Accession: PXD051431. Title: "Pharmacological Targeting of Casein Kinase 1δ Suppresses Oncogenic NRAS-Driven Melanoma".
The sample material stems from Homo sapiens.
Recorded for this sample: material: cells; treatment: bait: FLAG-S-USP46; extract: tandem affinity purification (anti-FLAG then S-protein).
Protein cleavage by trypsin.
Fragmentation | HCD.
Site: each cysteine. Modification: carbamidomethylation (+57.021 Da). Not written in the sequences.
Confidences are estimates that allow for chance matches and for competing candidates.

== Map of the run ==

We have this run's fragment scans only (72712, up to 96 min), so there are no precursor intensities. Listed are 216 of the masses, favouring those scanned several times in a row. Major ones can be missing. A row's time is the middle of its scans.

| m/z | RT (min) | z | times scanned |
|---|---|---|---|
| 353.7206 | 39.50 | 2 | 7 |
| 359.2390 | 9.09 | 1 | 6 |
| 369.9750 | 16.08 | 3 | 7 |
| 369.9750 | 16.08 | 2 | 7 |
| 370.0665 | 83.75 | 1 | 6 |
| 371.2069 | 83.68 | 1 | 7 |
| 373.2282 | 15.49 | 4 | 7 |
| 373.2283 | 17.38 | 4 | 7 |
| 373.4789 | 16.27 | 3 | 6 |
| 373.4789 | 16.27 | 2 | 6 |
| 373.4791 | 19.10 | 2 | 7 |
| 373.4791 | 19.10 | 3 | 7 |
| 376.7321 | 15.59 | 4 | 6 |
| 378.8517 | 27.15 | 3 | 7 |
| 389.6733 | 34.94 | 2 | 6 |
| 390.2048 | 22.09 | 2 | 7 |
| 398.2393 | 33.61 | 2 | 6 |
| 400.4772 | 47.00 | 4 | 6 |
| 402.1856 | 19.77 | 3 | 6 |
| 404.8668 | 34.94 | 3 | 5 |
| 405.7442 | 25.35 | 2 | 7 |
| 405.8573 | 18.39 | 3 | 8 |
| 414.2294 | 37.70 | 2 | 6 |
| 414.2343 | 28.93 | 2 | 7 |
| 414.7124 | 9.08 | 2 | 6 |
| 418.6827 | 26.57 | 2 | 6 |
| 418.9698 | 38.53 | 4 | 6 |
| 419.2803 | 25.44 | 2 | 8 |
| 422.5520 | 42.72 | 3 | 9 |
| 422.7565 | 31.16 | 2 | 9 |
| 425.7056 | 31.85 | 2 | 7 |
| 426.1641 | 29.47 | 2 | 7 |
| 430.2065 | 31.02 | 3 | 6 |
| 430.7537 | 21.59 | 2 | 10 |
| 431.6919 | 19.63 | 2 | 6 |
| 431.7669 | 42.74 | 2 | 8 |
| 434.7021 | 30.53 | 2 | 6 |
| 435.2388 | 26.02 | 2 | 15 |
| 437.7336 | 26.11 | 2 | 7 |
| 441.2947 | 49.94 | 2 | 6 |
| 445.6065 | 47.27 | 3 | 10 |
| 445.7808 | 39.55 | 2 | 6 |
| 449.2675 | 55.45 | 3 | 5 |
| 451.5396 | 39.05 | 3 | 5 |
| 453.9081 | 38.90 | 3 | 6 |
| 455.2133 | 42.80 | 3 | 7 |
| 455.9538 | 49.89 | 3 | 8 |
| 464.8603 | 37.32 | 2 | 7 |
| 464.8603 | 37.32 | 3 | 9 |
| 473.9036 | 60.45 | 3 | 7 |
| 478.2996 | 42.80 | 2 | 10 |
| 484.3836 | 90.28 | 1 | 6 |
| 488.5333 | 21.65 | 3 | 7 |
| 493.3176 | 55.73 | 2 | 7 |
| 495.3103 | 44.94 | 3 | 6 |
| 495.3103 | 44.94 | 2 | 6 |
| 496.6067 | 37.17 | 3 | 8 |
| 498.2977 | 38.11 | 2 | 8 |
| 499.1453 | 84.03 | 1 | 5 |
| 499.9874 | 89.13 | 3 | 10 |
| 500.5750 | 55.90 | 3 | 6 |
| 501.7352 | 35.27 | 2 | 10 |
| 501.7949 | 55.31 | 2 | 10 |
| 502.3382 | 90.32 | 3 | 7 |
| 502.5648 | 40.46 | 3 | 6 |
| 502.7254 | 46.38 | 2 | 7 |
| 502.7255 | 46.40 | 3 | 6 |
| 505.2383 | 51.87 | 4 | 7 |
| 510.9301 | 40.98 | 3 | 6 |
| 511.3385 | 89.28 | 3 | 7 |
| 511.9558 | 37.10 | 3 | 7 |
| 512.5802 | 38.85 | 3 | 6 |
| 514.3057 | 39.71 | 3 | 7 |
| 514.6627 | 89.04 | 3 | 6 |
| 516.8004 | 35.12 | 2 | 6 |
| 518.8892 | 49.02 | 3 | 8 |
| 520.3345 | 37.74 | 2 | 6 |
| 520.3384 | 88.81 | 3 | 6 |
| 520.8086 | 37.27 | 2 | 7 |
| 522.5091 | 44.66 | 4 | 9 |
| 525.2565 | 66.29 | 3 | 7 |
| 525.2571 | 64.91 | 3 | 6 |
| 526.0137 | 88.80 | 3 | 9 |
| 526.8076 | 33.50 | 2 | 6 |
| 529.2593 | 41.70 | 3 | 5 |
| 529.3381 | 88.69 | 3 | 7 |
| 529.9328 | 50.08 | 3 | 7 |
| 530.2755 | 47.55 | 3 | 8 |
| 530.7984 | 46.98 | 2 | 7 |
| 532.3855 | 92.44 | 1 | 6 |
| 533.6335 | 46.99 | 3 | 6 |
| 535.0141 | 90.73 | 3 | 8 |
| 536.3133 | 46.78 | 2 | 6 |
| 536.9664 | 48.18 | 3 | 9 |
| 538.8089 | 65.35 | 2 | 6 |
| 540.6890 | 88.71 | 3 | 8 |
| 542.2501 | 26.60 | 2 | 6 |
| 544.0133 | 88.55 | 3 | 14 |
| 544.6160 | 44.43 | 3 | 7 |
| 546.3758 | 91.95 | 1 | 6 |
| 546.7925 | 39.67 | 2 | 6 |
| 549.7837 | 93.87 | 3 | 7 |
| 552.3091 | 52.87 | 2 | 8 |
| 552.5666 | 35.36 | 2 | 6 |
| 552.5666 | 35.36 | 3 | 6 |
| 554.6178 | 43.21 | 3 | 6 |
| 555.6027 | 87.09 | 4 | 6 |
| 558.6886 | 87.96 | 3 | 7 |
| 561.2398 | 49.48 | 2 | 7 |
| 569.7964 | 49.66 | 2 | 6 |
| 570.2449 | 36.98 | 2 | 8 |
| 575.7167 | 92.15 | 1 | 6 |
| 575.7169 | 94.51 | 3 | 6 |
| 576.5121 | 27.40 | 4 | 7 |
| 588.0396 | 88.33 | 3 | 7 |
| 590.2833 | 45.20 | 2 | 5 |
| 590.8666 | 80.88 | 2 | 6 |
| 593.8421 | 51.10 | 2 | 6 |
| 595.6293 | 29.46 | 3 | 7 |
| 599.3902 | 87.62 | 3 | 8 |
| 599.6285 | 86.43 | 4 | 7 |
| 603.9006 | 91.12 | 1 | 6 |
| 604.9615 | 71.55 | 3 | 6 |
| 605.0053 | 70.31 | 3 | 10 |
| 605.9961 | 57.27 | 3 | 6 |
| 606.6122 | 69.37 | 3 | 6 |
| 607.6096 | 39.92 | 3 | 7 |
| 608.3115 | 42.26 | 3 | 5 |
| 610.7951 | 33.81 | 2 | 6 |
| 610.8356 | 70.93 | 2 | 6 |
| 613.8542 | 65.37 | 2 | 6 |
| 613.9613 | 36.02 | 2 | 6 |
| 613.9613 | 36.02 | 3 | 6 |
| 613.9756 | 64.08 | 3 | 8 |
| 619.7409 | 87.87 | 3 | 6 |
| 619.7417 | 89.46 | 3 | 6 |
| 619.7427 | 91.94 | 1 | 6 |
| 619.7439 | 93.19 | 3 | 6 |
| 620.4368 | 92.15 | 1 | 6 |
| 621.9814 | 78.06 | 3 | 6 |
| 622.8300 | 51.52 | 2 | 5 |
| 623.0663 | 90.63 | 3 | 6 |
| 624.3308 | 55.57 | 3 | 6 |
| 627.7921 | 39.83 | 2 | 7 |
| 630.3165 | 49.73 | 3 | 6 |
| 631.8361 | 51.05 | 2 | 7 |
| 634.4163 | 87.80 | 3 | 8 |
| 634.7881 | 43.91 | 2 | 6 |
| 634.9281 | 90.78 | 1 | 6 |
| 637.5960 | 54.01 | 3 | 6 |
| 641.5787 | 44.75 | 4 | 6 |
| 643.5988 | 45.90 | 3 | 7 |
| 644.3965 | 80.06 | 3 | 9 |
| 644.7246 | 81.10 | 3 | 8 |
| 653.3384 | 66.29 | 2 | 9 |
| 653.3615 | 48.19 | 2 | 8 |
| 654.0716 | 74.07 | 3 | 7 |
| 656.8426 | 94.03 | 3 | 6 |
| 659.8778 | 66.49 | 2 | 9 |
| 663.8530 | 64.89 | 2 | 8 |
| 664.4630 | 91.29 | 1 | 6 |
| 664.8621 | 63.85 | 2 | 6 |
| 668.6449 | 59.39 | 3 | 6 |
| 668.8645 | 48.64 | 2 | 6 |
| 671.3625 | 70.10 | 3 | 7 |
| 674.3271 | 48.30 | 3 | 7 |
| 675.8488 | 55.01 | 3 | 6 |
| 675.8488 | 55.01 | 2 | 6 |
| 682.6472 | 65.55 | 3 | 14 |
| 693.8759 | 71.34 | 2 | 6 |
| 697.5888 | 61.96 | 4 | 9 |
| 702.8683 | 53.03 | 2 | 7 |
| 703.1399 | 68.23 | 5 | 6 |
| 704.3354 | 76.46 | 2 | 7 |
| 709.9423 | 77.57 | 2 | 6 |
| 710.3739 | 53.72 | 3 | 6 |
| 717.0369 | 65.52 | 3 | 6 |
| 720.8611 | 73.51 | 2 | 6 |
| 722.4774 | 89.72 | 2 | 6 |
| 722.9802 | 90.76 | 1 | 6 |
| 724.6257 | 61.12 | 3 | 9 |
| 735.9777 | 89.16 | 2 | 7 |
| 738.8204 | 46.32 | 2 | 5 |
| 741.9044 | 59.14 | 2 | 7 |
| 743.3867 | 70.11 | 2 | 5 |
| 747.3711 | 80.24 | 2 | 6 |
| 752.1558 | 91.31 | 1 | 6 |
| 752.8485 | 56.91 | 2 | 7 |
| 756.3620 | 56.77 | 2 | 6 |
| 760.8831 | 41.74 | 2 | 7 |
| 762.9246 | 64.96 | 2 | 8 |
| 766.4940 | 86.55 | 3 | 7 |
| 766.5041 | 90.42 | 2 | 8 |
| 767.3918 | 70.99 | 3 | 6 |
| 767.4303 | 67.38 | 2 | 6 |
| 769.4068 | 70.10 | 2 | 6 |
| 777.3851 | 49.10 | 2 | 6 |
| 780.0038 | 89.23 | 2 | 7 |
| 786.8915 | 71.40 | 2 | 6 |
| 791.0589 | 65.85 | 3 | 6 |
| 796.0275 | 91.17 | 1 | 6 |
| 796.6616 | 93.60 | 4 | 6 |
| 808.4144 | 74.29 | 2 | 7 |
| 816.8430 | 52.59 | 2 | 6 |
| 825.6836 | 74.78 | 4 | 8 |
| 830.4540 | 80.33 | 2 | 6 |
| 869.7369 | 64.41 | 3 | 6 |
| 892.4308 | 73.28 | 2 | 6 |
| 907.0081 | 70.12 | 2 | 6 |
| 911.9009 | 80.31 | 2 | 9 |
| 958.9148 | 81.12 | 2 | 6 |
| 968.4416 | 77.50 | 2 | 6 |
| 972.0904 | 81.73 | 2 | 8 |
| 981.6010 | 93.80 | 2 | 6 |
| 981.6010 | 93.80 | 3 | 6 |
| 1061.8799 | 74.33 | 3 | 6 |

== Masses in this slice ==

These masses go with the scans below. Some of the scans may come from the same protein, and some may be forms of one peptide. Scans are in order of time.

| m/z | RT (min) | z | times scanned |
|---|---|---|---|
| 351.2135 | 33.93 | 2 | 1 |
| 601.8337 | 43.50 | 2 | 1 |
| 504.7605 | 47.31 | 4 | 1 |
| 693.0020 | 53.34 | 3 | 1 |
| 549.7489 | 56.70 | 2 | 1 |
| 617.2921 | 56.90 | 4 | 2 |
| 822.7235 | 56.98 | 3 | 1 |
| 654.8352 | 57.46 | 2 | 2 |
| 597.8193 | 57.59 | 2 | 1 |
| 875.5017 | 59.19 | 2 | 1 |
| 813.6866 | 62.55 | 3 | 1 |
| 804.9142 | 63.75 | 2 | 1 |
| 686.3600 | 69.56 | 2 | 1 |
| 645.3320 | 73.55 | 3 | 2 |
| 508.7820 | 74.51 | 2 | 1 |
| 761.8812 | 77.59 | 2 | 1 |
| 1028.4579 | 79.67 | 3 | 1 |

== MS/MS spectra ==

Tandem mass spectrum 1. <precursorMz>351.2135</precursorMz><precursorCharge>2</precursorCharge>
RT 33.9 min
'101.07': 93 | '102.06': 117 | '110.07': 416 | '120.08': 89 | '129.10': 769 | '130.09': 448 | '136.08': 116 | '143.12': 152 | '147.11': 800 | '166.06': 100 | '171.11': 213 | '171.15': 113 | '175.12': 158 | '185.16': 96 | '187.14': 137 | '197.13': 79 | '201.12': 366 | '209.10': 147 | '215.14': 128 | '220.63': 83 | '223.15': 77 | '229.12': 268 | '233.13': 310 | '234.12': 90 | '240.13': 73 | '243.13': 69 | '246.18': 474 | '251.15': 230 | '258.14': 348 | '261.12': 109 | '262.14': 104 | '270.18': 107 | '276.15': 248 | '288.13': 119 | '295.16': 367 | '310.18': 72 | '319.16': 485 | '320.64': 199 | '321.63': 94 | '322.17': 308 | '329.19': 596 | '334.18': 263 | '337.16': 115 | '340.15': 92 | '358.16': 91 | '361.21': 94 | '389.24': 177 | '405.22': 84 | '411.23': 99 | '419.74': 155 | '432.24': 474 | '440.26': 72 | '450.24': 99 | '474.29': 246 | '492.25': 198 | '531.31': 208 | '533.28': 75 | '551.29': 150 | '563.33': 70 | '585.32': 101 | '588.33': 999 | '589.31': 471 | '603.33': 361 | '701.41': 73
Best hit: LGVIGDK, very strong, 99%
Source protein: Cation-independent mannose-6-phosphate receptor (IGF2R, P11717)
Annotation: 147.11 y(1) +K, 262.14 y(2) +D, 319.16 y(3) +G, 432.24 y(4) +I, 531.31 y(5) +V, 588.33 y(6) +G, 171.11 b(2) +LG, 270.18 b(3) +V, 129.10 y(1)-H2O, 130.09 y(1)-NH3, 143.12 a(2)

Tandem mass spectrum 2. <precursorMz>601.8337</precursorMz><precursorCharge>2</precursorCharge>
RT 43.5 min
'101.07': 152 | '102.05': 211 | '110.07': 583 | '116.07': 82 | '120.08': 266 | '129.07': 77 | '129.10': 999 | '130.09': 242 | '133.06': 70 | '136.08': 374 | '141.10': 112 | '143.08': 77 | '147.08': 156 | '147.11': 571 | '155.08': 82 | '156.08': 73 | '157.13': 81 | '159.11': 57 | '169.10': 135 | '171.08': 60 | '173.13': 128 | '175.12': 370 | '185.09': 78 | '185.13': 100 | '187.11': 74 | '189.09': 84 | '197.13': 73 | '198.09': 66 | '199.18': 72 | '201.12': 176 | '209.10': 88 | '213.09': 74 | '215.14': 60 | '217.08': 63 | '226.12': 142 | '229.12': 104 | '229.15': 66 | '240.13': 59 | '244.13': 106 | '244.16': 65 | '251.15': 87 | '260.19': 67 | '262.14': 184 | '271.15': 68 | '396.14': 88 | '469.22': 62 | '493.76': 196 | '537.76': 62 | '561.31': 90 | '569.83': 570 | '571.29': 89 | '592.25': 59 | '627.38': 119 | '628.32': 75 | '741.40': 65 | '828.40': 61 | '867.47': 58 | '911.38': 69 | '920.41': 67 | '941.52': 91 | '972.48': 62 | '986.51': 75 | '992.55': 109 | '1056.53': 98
Best hit: NRPM[+15.9949]LISLDK, very strong, 99%
Source protein: Cation-independent mannose-6-phosphate receptor (IGF2R, P11717)
Annotation: 147.11 y(1) +K, 262.14 y(2) +D, 271.15 b(2) +NR, 628.32 b(5) +PM[+15.9949]L, 941.52 b(8) +ISL, 129.10 y(1)-H2O, 130.09 y(1)-NH3, 244.13 y(2)-H2O, 992.55 b(9)-CH4SO, 569.83 precursor-CH4SO++

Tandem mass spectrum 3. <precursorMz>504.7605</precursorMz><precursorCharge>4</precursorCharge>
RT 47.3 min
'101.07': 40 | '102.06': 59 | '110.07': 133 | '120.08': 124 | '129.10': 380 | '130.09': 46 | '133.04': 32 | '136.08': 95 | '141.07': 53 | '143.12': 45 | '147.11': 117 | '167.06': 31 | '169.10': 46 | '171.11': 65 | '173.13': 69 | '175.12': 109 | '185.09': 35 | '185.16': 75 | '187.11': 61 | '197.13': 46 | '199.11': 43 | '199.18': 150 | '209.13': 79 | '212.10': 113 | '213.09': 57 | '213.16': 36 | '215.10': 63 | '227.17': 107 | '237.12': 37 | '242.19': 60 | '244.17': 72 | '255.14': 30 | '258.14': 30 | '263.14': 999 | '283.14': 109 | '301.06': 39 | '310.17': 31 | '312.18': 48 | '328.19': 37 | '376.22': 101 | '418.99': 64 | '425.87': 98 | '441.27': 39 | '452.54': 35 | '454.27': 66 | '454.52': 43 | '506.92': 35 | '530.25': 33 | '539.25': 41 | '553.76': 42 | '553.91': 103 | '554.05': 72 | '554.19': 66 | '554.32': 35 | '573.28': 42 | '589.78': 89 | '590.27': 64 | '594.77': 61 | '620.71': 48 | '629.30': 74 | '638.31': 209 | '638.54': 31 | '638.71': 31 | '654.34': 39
Best hit: ILVDVSNPTEQ[+0.9840]EHLQHR, very weak, 35% / ILVDVSNPTEQEHLQ[+0.9840]HR, very weak, 35% / anything else, very weak, 30%
The doubt is over which residue is modified.
Source protein: Metalloreductase STEAP3 (STEAP3, Q658P3), if the peptide is right
Annotation (first sequence): 175.12 y(1) +R, 312.18 y(2) +H, 539.25 y(8)++, 589.78 y(9)++ +T, 638.31 y(10)++ +P, 425.87 y(10)+++, 227.17 b(2) +IL, 441.27 b(4) +VD, 530.25 y(8)-H2O++, 629.30 y(10)-H2O++, 199.18 a(2), 328.19 LVD internal, 101.07 immonium Q, 102.06 immonium E, 110.07 immonium H

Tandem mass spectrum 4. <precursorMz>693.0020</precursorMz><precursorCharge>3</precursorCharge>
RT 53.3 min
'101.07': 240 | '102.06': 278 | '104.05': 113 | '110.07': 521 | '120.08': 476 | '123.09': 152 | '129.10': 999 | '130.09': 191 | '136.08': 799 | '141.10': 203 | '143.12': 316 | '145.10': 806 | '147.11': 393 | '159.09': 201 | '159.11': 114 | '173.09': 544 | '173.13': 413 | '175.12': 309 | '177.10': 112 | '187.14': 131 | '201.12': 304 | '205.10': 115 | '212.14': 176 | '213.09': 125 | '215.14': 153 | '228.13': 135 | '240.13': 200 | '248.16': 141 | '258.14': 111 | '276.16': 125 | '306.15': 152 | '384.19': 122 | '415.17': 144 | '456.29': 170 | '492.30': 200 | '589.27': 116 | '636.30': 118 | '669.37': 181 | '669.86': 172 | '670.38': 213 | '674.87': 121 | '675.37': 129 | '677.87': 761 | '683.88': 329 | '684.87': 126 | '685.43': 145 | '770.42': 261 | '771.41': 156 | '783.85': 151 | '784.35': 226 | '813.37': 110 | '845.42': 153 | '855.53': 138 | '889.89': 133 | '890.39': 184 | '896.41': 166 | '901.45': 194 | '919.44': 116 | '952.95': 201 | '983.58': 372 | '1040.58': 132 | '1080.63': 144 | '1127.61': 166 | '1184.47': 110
Best hit: TALDKIEEM[+15.9949]EMTNSHLAK, strong, 90%
Source protein: Leucine-rich repeat flightless-interacting protein 2 (LRRFIP2, Q9Y608)
Annotation: 147.11 y(1) +K, 669.37 y(6), 770.42 y(7) +T, 901.45 y(8) +M, 589.27 y(10)++ +M[+15.9949]E, 896.41 y(15)++, 952.95 y(16)++ +L, 173.09 b(2) +TA, 771.41 b(7), 129.10 y(1)-H2O, 130.09 y(1)-NH3, 201.12 y(2)-NH3, 145.10 a(2), 102.06 immonium E, 104.05 immonium M, 110.07 immonium H

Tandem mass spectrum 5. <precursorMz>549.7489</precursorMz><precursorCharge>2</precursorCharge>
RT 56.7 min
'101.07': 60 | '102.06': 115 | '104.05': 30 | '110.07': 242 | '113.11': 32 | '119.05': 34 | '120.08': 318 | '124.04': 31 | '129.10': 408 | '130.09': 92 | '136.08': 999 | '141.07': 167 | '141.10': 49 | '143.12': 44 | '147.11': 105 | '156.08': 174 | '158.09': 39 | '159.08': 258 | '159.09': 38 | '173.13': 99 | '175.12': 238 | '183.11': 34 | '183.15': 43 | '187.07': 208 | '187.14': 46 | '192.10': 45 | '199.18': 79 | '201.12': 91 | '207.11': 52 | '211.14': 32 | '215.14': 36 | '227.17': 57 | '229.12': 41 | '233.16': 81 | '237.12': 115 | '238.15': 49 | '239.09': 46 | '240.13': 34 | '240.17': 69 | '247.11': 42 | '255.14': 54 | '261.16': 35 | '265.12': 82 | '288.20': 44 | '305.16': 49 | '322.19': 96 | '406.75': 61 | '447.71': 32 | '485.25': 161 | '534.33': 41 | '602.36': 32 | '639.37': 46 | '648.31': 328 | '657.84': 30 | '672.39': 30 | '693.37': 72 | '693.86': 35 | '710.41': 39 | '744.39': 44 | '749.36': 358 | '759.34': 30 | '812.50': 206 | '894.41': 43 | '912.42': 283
Best hit: GEYTYYFR, very strong, 99%
Source protein: Cation-independent mannose-6-phosphate receptor (IGF2R, P11717)
Annotation: 175.12 y(1) +R, 322.19 y(2) +F, 485.25 y(3) +Y, 648.31 y(4) +Y, 749.36 y(5) +T, 912.42 y(6) +Y, 187.07 b(2) +GE, 158.09 y(1)-NH3, 305.16 y(2)-NH3, 894.41 y(6)-H2O, 447.71 y(6)-H2O++, 159.08 a(2), 237.12 YT-CO internal, 247.11 YT-H2O internal, 265.12 YT internal, 102.06 immonium E, 120.08 immonium F, 136.08 immonium Y

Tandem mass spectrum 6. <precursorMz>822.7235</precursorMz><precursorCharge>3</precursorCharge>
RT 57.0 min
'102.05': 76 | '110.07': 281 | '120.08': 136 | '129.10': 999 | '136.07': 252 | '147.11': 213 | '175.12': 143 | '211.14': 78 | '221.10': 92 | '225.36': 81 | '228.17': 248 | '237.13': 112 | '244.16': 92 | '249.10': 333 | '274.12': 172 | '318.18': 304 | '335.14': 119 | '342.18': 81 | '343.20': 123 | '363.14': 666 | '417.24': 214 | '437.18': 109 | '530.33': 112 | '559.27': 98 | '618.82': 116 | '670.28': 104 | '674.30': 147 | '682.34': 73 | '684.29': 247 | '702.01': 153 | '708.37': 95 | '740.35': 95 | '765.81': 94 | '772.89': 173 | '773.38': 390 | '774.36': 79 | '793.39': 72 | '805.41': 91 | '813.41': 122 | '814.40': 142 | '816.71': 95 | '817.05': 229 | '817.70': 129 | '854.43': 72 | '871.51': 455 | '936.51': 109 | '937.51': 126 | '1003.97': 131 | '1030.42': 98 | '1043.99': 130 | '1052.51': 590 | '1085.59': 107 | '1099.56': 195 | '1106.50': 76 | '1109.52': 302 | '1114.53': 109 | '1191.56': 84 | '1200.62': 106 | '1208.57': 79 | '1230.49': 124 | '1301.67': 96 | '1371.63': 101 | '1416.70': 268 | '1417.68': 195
Best hit: [-17.0265]-QHNPPSDRDAEHYDTAILFTR, strong, 90%
Source protein: A disintegrin and metalloproteinase with thrombospondin motifs 1 (ADAMTS1, Q9UHI8)
Annotation: 175.12 y(1) +R, 936.51 y(8), 1099.56 y(9) +Y, 618.82 y(10)++ +H, 854.43 y(14)++, 1003.97 y(17)++ +PSD, 1052.51 y(18)++ +P, 702.01 y(18)+++, 1109.52 y(19)++ +N, 249.10 b(2) +[-17.0265]-QH, 363.14 b(3) +N, 1030.42 b(9), 1230.49 b(11) +AE, 684.29 b(12)++ +H, 765.81 b(13)++ +Y, 1043.99 y(18)-NH3++, 221.10 a(2), 335.14 a(3), 816.71 precursor-H2O+++, 817.05 precursor-NH3+++, 102.05 immonium E, 110.07 immonium H, 120.08 immonium F, 136.07 immonium Y, 937.51 y(8) M+1

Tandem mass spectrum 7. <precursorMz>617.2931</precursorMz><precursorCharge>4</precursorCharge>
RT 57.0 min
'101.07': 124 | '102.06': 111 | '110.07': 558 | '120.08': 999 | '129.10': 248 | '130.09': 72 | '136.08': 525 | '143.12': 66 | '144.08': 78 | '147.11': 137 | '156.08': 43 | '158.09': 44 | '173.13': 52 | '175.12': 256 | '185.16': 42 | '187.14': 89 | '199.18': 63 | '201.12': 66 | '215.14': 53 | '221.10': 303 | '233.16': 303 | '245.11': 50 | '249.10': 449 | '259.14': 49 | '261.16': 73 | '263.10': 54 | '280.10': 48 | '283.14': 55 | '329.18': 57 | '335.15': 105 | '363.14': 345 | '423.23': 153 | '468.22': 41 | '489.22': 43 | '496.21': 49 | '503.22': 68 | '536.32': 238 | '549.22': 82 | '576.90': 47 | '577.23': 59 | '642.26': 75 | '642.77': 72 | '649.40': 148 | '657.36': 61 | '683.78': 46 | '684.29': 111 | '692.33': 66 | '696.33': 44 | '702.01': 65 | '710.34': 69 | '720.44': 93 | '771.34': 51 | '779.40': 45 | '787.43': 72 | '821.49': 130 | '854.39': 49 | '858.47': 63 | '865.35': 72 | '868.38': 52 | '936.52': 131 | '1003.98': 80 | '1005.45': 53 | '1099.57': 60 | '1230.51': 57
Same neutral mass as scan 6, in a different charge state and at about the same time. Shared peaks include scan 6's b(3), b(11), b(12)++, y(1), y(8), y(9), y(17)++ and y(18)+++.
Best hit: [-17.0265]-QHNPPSDRDAEHYDTAILFTR, very strong, 99%
Source protein: A disintegrin and metalloproteinase with thrombospondin motifs 1 (ADAMTS1, Q9UHI8)
Annotation: 175.12 y(1) +R, 423.23 y(3) +FT, 536.32 y(4) +L, 649.40 y(5) +I, 720.44 y(6) +A, 821.49 y(7) +T, 936.52 y(8) +D, 1099.57 y(9) +Y, 1003.98 y(17)++, 702.01 y(18)+++ +P, 249.10 b(2) +[-17.0265]-QH, 363.14 b(3) +N, 1230.51 b(11), 684.29 b(12)++ +H, 549.22 b(14)+++ +YD, 158.09 y(1)-NH3, 259.14 y(2)-NH3, 710.34 y(12)-NH3++, 221.10 a(2), 335.15 a(3), 233.16 LF-CO internal, 261.16 LF internal, 101.07 immonium Q, 102.06 immonium E, 110.07 immonium H, 120.08 immonium F, 136.08 immonium Y

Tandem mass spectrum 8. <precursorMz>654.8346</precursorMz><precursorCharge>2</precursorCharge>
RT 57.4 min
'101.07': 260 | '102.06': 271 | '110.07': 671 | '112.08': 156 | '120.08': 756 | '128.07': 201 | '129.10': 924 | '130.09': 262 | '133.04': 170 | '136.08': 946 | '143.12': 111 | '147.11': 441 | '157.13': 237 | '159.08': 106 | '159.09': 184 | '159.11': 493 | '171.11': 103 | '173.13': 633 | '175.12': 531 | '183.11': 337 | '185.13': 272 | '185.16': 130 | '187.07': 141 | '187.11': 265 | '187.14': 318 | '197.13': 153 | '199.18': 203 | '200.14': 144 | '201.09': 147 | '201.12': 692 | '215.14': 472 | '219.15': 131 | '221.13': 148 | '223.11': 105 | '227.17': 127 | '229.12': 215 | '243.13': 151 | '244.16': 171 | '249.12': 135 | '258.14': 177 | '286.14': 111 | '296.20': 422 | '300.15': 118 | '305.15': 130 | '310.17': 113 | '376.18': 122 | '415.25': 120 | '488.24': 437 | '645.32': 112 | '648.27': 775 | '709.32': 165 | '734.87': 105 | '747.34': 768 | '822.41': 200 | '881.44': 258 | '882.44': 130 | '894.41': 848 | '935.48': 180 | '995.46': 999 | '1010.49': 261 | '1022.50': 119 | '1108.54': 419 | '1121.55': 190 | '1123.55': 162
Best hit: VTITFVCPSER, very strong, 99%
Source protein: Cation-independent mannose-6-phosphate receptor (IGF2R, P11717)
Annotation: 175.12 y(1) +R, 488.24 y(4) +PSE, 648.27 y(5) +C, 747.34 y(6) +V, 894.41 y(7) +F, 995.46 y(8) +T, 1108.54 y(9) +I, 201.12 b(2) +VT, 415.25 b(4) +IT, 183.11 b(2)-H2O, 296.20 b(3)-H2O, 173.13 a(2), 102.06 immonium E, 120.08 immonium F, 133.04 immonium C(cam)

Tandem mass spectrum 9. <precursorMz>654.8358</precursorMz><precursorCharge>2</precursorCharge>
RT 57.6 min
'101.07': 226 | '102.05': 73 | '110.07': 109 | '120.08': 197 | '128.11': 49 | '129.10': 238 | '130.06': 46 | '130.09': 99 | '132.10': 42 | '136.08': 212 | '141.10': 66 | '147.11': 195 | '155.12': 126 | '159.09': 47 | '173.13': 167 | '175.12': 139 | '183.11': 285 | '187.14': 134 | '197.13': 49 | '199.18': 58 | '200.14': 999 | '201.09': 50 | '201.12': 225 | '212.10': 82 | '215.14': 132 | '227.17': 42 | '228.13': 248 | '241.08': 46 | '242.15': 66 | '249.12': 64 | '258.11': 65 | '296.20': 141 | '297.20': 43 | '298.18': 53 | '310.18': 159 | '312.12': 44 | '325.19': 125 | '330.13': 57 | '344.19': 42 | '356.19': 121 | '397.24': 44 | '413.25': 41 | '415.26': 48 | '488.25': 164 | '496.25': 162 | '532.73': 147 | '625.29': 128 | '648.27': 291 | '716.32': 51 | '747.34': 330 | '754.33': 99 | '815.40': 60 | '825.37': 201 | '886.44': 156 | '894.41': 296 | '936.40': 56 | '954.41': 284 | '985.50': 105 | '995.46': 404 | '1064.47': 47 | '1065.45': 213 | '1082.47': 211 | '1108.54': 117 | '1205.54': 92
Same precursor as scan 8 and at about the same time. Recurring here: scan 8's b(4), y(1), y(4), y(5), y(6), y(7), y(8) and y(9).
Best hit: VTITFVCPSER, very strong, 99%
Source protein: Cation-independent mannose-6-phosphate receptor (IGF2R, P11717)
Annotation: 175.12 y(1) +R, 488.25 y(4) +PSE, 648.27 y(5) +C, 747.34 y(6) +V, 894.41 y(7) +F, 995.46 y(8) +T, 1108.54 y(9) +I, 201.12 b(2) +VT, 415.26 b(4) +IT, 183.11 b(2)-H2O, 296.20 b(3)-H2O, 397.24 b(4)-H2O, 173.13 a(2), 102.05 immonium E, 120.08 immonium F

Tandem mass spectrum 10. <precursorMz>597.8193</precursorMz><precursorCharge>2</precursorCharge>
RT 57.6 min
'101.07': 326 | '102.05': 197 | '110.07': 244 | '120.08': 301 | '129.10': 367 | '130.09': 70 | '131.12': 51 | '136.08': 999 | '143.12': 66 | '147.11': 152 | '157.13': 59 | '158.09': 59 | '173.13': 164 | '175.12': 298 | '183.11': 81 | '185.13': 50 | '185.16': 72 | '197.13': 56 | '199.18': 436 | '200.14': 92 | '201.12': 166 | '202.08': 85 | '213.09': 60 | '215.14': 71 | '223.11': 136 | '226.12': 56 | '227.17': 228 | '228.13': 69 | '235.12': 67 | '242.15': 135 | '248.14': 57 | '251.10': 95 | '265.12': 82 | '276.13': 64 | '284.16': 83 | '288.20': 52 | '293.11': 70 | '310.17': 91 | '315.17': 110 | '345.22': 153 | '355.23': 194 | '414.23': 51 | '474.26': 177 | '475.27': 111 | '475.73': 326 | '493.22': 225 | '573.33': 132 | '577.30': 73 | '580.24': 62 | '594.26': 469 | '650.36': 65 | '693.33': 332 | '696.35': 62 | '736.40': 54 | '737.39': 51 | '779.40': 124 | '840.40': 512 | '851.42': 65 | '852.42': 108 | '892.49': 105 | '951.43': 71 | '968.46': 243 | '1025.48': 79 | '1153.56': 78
Best hit: LLQFVTGTCR, very strong, 99%
Source protein: E3 ubiquitin-protein ligase Itchy homolog (ITCH, Q96J02) (or a close relative)
Annotation: 175.12 y(1) +R, 493.22 y(4) +GTC, 594.26 y(5) +T, 693.33 y(6) +V, 840.40 y(7) +F, 968.46 y(8) +Q, 227.17 b(2) +LL, 355.23 b(3) +Q, 158.09 y(1)-NH3, 951.43 y(8)-NH3, 475.73 y(8)-H2O++, 199.18 a(2), 101.07 immonium Q, 120.08 immonium F

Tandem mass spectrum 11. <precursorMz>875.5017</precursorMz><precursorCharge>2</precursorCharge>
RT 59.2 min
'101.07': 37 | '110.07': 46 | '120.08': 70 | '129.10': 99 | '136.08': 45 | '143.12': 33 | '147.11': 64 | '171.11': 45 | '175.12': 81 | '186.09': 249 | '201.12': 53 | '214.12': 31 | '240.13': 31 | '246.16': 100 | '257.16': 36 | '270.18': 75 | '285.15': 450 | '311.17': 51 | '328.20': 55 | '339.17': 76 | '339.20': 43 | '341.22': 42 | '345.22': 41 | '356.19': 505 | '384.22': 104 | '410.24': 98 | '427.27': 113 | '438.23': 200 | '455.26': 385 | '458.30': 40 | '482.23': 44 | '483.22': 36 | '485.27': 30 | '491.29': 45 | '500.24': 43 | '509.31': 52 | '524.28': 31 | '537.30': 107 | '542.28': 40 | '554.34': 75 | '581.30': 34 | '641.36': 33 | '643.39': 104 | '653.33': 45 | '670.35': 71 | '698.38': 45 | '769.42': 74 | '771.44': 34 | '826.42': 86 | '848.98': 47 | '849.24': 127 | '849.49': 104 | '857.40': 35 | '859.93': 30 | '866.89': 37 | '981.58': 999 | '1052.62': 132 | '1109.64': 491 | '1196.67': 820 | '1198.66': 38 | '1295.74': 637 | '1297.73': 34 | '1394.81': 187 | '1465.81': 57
Best hit: ANVAVVSGAPLQGQLVAR, strong, 90%
Annotation: 175.12 y(1) +R, 246.16 y(2) +A, 345.22 y(3) +V, 458.30 y(4) +L, 643.39 y(6) +GQ, 771.44 y(7) +Q, 981.58 y(9) +PL, 491.29 y(9)++, 1052.62 y(10) +A, 1109.64 y(11) +G, 1196.67 y(12) +S, 1295.74 y(13) +V, 1394.81 y(14) +V, 186.09 b(2) +AN, 285.15 b(3) +V, 356.19 b(4) +A, 455.26 b(5) +V, 641.36 b(7) +VS, 698.38 b(8) +G, 769.42 b(9) +A, 328.20 y(3)-NH3, 339.17 b(4)-NH3, 438.23 b(5)-NH3, 537.30 b(6)-NH3, 257.16 a(3), 427.27 a(5), 143.12 VA-CO internal, 171.11 VA internal, 214.12 NV internal, 270.18 VAV internal, 339.20 PLQ internal, 341.22 QLV internal, 384.22 NVAV internal, 410.24 APLQ internal, 101.07 immonium Q

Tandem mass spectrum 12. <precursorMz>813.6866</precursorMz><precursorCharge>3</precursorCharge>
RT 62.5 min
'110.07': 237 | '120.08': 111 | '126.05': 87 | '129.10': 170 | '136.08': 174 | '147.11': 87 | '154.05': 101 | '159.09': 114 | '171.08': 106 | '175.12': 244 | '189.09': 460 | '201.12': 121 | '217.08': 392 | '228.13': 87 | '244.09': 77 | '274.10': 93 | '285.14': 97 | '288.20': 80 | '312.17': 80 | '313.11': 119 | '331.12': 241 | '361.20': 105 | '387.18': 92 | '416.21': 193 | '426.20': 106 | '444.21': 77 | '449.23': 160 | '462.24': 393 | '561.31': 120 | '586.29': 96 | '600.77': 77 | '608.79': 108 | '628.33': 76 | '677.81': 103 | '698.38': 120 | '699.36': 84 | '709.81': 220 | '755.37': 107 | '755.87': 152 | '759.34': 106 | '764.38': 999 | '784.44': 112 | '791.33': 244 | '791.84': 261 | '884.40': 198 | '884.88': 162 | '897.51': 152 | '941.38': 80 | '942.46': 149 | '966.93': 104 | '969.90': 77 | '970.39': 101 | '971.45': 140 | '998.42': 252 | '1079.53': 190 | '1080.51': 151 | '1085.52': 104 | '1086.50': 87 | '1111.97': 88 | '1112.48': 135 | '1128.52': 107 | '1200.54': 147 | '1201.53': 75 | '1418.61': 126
Best hit: SEGGLGGNWYAM[+15.9949]DNSGEHVTWR, very strong, 99%
Source protein: Cation-independent mannose-6-phosphate receptor (IGF2R, P11717)
Annotation: 175.12 y(1) +R, 361.20 y(2) +W, 462.24 y(3) +T, 561.31 y(4) +V, 698.38 y(5) +H, 1085.52 y(9), 1200.54 y(10) +D, 600.77 y(10)++, 1418.61 y(12) +AM[+15.9949], 709.81 y(12)++, 791.33 y(13)++ +Y, 941.38 y(15)++ +NW, 969.90 y(16)++ +G, 998.42 y(17)++ +G, 1111.97 y(20)++ +GGL, 217.08 b(2) +SE, 274.10 b(3) +G, 331.12 b(4) +G, 444.21 b(5) +L, 677.81 y(12)-CH4SO++, 759.34 y(13)-CH4SO++, 313.11 b(4)-H2O, 426.20 b(5)-H2O, 189.09 a(2), 416.21 a(5), 201.12 VT internal, 228.13 GGL internal, 244.09 EGG internal, 110.07 immonium H, 136.08 immonium Y, 159.09 immonium W, 791.84 y(13)++ M+1

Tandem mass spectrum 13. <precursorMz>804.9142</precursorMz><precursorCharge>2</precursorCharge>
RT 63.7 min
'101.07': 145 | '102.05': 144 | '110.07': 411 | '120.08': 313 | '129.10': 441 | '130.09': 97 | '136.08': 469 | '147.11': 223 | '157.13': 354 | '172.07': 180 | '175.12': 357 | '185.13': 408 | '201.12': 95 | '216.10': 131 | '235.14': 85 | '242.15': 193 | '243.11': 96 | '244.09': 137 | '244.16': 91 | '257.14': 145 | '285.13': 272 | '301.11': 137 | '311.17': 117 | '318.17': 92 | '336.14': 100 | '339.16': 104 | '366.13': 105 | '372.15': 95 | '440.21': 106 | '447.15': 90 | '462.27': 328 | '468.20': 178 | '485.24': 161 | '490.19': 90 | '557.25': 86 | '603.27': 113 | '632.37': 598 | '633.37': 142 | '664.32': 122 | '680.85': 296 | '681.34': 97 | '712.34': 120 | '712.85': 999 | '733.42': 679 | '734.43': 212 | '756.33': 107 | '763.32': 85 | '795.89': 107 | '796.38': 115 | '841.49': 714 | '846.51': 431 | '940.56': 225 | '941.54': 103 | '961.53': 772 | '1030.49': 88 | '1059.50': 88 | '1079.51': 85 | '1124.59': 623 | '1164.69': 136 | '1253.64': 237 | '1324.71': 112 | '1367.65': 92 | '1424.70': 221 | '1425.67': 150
Best hit: LAGNEYDLTGLSTVR, very strong, 99%
Source protein: Cation-independent mannose-6-phosphate receptor (IGF2R, P11717)
Annotation: 175.12 y(1) +R, 462.27 y(4) +STV, 632.37 y(6) +GL, 733.42 y(7) +T, 846.51 y(8) +L, 961.53 y(9) +D, 1124.59 y(10) +Y, 1253.64 y(11) +E, 1424.70 y(13) +GN, 712.85 y(13)++, 185.13 b(2) +LA, 242.15 b(3) +G, 485.24 b(5) +NE, 763.32 b(7) +YD, 339.16 b(4)-NH3, 468.20 b(5)-NH3, 157.13 a(2), 172.07 GN internal, 201.12 LS internal, 216.10 NE-CO internal, 243.11 AGN internal, 244.09 NE internal, 301.11 GNE internal, 372.15 AGNE internal, 102.05 immonium E, 136.08 immonium Y

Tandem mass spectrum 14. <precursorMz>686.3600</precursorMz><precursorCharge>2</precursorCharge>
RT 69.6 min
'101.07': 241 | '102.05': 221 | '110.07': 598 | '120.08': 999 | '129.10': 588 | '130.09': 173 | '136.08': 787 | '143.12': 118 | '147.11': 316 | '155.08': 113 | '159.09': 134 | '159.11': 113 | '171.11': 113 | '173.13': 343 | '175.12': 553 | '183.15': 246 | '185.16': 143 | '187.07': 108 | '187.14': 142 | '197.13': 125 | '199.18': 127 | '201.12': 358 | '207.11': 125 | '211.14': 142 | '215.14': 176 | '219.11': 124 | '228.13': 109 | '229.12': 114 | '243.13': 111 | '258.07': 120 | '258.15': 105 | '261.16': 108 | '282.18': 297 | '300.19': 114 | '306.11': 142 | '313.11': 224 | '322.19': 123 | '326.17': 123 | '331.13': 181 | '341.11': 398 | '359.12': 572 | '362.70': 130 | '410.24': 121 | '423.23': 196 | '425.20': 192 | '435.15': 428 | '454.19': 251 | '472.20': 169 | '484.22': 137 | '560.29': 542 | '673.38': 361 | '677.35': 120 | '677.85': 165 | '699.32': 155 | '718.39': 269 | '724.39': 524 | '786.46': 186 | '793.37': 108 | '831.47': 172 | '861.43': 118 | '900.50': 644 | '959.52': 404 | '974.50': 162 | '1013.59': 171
Best hit: KHFFINICHR, moderate, 75% / anything else, very weak, 25%
Source protein: Cation-independent mannose-6-phosphate receptor (IGF2R, P11717), if the peptide is right
Annotation: 175.12 y(1) +R, 472.20 y(3) +CH, 699.32 y(5) +NI, 560.29 b(4), 673.38 b(5) +I, 900.50 b(7) +NI, 454.19 y(3)-H2O, 677.35 precursor-H2O++, 677.85 precursor-NH3++, 110.07 immonium H, 120.08 immonium F

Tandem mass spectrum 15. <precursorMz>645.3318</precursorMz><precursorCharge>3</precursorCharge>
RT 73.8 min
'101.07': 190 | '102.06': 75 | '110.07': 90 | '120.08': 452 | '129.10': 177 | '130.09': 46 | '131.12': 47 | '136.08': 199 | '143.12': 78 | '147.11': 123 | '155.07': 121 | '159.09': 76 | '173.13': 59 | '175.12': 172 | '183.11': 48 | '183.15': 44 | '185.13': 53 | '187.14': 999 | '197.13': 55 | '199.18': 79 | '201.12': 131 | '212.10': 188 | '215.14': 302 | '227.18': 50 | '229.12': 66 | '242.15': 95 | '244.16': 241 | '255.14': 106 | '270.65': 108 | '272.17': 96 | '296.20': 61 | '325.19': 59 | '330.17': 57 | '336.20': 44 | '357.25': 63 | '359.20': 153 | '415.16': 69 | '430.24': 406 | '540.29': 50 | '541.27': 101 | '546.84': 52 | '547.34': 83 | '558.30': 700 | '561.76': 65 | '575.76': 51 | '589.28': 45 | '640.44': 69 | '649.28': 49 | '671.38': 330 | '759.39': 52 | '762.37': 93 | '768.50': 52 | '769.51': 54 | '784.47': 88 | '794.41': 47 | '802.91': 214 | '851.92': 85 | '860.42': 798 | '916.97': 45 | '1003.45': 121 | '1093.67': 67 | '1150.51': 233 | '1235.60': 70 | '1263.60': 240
Best hit: TLDSWRDEFLIQASPR, very strong, 99%
Source protein: Ras-related protein Rab-7a (RAB7A, P51149)
Annotation: 175.12 y(1) +R, 272.17 y(2) +P, 359.20 y(3) +S, 430.24 y(4) +A, 558.30 y(5) +Q, 671.38 y(6) +I, 336.20 y(6)++, 784.47 y(7) +L, 802.91 y(13)++, 860.42 y(14)++ +D, 916.97 y(15)++ +L, 215.14 b(2) +TL, 330.17 b(3) +D, 1003.45 b(8), 1150.51 b(9) +F, 575.76 b(9)++, 1263.60 b(10) +L, 255.14 y(2)-NH3, 540.29 y(5)-H2O, 541.27 y(5)-NH3, 270.65 y(5)-H2O++, 851.92 y(14)-NH3++, 197.13 b(2)-H2O, 187.14 a(2), 1235.60 a(10), 199.18 LI-CO internal, 201.12 LD-CO internal, 227.18 LI internal, 229.12 LD internal, 242.15 IQ internal, 101.07 immonium Q, 102.06 immonium E, 120.08 immonium F, 159.09 immonium W

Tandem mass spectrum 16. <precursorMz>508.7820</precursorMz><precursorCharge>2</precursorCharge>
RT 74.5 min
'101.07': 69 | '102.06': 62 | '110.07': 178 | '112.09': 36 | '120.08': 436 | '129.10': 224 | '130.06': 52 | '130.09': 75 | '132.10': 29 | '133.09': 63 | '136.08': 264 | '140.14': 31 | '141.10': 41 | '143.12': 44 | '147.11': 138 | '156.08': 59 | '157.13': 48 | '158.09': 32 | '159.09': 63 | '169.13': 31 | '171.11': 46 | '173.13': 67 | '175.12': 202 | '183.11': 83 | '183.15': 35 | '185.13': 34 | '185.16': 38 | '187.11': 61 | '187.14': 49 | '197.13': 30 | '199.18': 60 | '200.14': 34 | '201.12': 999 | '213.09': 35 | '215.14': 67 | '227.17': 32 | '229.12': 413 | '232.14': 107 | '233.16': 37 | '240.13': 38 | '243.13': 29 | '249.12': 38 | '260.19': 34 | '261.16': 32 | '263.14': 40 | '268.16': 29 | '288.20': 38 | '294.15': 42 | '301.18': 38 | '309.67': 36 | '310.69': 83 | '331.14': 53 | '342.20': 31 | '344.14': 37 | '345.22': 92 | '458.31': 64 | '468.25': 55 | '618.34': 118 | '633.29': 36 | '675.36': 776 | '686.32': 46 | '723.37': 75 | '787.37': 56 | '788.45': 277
Best hit: DLIGCIIGR, very strong, 99%
Source protein: Poly(rC)-binding protein 2 (PCBP2, Q15366) (or a close relative)
Annotation: 175.12 y(1) +R, 232.14 y(2) +G, 345.22 y(3) +I, 458.31 y(4) +I, 618.34 y(5) +C, 309.67 y(5)++, 675.36 y(6) +G, 788.45 y(7) +I, 229.12 b(2) +DL, 342.20 b(3) +I, 158.09 y(1)-NH3, 201.12 a(2), 143.12 IG-CO internal, 171.11 IG internal, 199.18 LI-CO internal, 227.17 LI internal, 331.14 IGC internal, 112.09 immonium R-NH3

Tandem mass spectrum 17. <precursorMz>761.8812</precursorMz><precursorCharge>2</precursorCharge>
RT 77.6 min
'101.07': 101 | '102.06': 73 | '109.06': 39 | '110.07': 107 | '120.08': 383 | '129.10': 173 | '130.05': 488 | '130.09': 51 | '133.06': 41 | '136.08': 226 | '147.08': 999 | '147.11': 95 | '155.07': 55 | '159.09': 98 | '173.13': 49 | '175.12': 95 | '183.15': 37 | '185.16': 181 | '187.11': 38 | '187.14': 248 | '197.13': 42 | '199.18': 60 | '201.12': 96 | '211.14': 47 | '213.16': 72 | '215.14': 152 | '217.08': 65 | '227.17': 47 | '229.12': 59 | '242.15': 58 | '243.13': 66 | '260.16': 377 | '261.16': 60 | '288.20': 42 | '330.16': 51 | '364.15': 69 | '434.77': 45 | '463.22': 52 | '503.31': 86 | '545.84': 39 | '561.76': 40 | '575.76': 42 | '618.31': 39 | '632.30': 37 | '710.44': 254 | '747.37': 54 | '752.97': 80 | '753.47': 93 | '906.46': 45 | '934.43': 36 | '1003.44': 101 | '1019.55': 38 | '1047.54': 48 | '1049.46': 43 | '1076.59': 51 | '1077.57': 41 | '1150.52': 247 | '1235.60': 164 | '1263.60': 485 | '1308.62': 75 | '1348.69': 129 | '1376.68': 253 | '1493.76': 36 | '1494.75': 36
Compared with scan 15, the neutral mass is about 411.23 Da lighter. Recurring here: that scan's b(2), b(3), b(8), b(9), b(9)++ and b(10). Moved by the same mass: scan 15's y(5) to 147.08 (y(1) here), y(6) to 260.16 (y(2) here).
Best hit: TLDSWRDEFLIQ, very strong, 99%
Source protein: Ras-related protein Rab-7a (RAB7A, P51149)
Annotation: 147.08 y(1) +Q, 260.16 y(2) +I, 1308.62 y(10), 215.14 b(2) +TL, 330.16 b(3) +D, 1003.44 b(8), 1150.52 b(9) +F, 575.76 b(9)++, 1263.60 b(10) +L, 632.30 b(10)++, 1376.68 b(11) +I, 130.05 y(1)-NH3, 242.15 y(2)-H2O, 243.13 y(2)-NH3, 197.13 b(2)-H2O, 187.14 a(2), 1235.60 a(10), 1348.69 a(11), 199.18 LI-CO internal, 201.12 LD-CO internal, 227.17 LI internal, 229.12 LD internal, 261.16 FL internal, 101.07 immonium Q, 102.06 immonium E, 120.08 immonium F, 159.09 immonium W

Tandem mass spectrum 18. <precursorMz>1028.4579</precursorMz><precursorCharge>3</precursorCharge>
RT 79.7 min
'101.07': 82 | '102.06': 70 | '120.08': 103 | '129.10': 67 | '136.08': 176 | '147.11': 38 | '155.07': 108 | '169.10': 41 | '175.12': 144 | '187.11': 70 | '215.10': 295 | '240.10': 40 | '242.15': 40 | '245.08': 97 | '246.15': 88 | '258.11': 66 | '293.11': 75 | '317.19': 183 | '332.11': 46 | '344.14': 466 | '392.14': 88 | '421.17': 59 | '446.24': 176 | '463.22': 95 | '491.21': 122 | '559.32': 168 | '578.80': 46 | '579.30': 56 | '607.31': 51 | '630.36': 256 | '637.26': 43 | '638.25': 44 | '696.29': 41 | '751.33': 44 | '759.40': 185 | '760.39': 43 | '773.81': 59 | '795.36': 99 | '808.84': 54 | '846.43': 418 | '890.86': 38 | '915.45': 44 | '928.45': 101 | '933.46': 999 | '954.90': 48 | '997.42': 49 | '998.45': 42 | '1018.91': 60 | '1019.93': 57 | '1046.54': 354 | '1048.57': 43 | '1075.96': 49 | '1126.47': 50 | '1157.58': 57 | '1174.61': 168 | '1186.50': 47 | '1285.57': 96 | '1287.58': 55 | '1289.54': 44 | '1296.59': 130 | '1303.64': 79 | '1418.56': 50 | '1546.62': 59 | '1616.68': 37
Best hit: VDEFPLCGHMVSDEYEQLSSEALEAAR with an M+1 precursor, strong, 90%
Source protein: Large ribosomal subunit protein uL16 (RPL10, P27635)
Annotation: 175.12 y(1) +R, 246.15 y(2) +A, 317.19 y(3) +A, 446.24 y(4) +E, 559.32 y(5) +L, 630.36 y(6) +A, 759.40 y(7) +E, 846.43 y(8) +S, 933.46 y(9) +S, 1046.54 y(10) +L, 1174.61 y(11) +Q, 1303.64 y(12) +E, 1296.59 y(23)++, 215.10 b(2) +VD, 344.14 b(3) +E, 491.21 b(4) +F, 1186.50 b(10), 1285.57 b(11) +V, 1616.68 b(14) +SDE, 808.84 b(14)++, 954.90 b(16)++ +YE, 1018.91 b(17)++ +Q, 915.45 y(9)-H2O, 1157.58 y(11)-NH3, 578.80 y(11)-H2O++, 1287.58 y(23)-H2O++, 187.11 a(2), 463.22 a(4), 240.10 EQ-H2O internal, 242.15 QL internal, 245.08 DE internal, 258.11 EQ internal, 293.11 EY internal, 332.11 SDE internal, 392.14 DEF internal, 421.17 YEQ internal, 101.07 immonium Q, 102.06 immonium E, 120.08 immonium F, 136.08 immonium Y, 579.30 y(11)-H2O++ M+1

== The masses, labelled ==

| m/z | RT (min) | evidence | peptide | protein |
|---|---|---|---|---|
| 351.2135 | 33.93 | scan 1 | LGVIGDK | IGF2R |
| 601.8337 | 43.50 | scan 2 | NRPM[+15.9949]LISLDK | IGF2R |
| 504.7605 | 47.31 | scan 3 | ILVDVSNPTEQ[+0.9840]EHLQHR (only a guess) | STEAP3, if the peptide is right |
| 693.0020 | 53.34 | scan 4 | TALDKIEEM[+15.9949]EMTNSHLAK | LRRFIP2 |
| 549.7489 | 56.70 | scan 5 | GEYTYYFR | IGF2R |
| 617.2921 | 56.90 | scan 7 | [-17.0265]-QHNPPSDRDAEHYDTAILFTR | ADAMTS1 |
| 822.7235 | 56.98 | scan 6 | [-17.0265]-QHNPPSDRDAEHYDTAILFTR | ADAMTS1 |
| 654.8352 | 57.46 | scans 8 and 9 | VTITFVCPSER | IGF2R |
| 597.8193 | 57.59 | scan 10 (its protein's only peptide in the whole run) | LLQFVTGTCR | ITCH (or a close relative) (rests on one peptide) |
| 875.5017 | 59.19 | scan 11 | ANVAVVSGAPLQGQLVAR | - |
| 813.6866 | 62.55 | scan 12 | SEGGLGGNWYAM[+15.9949]DNSGEHVTWR | IGF2R |
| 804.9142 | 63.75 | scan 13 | LAGNEYDLTGLSTVR | IGF2R |
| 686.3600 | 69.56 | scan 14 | KHFFINICHR (uncertain) | IGF2R, if the peptide is right |
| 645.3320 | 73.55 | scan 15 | TLDSWRDEFLIQASPR | RAB7A |
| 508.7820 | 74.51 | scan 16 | DLIGCIIGR | PCBP2 (or a close relative) |
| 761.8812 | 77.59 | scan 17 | TLDSWRDEFLIQ | RAB7A |
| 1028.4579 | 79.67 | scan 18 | VDEFPLCGHMVSDEYEQLSSEALEAAR with an M+1 precursor | RPL10 |

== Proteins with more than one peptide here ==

- Scans 1, 2, 5, 8, 9, 12 and 13: 6 peptides of Cation-independent mannose-6-phosphate receptor (IGF2R, P11717). These scans cover residues 282-292, 786-807, 1089-1103, 1253-1260, 1622-1631 and 2065-2071 of its 2491 residues. Scan 14 may belong here too.
- Scans 15 and 17: 2 peptides of Ras-related protein Rab-7a (RAB7A, P51149). These scans cover residues 98-113 of its 207 residues.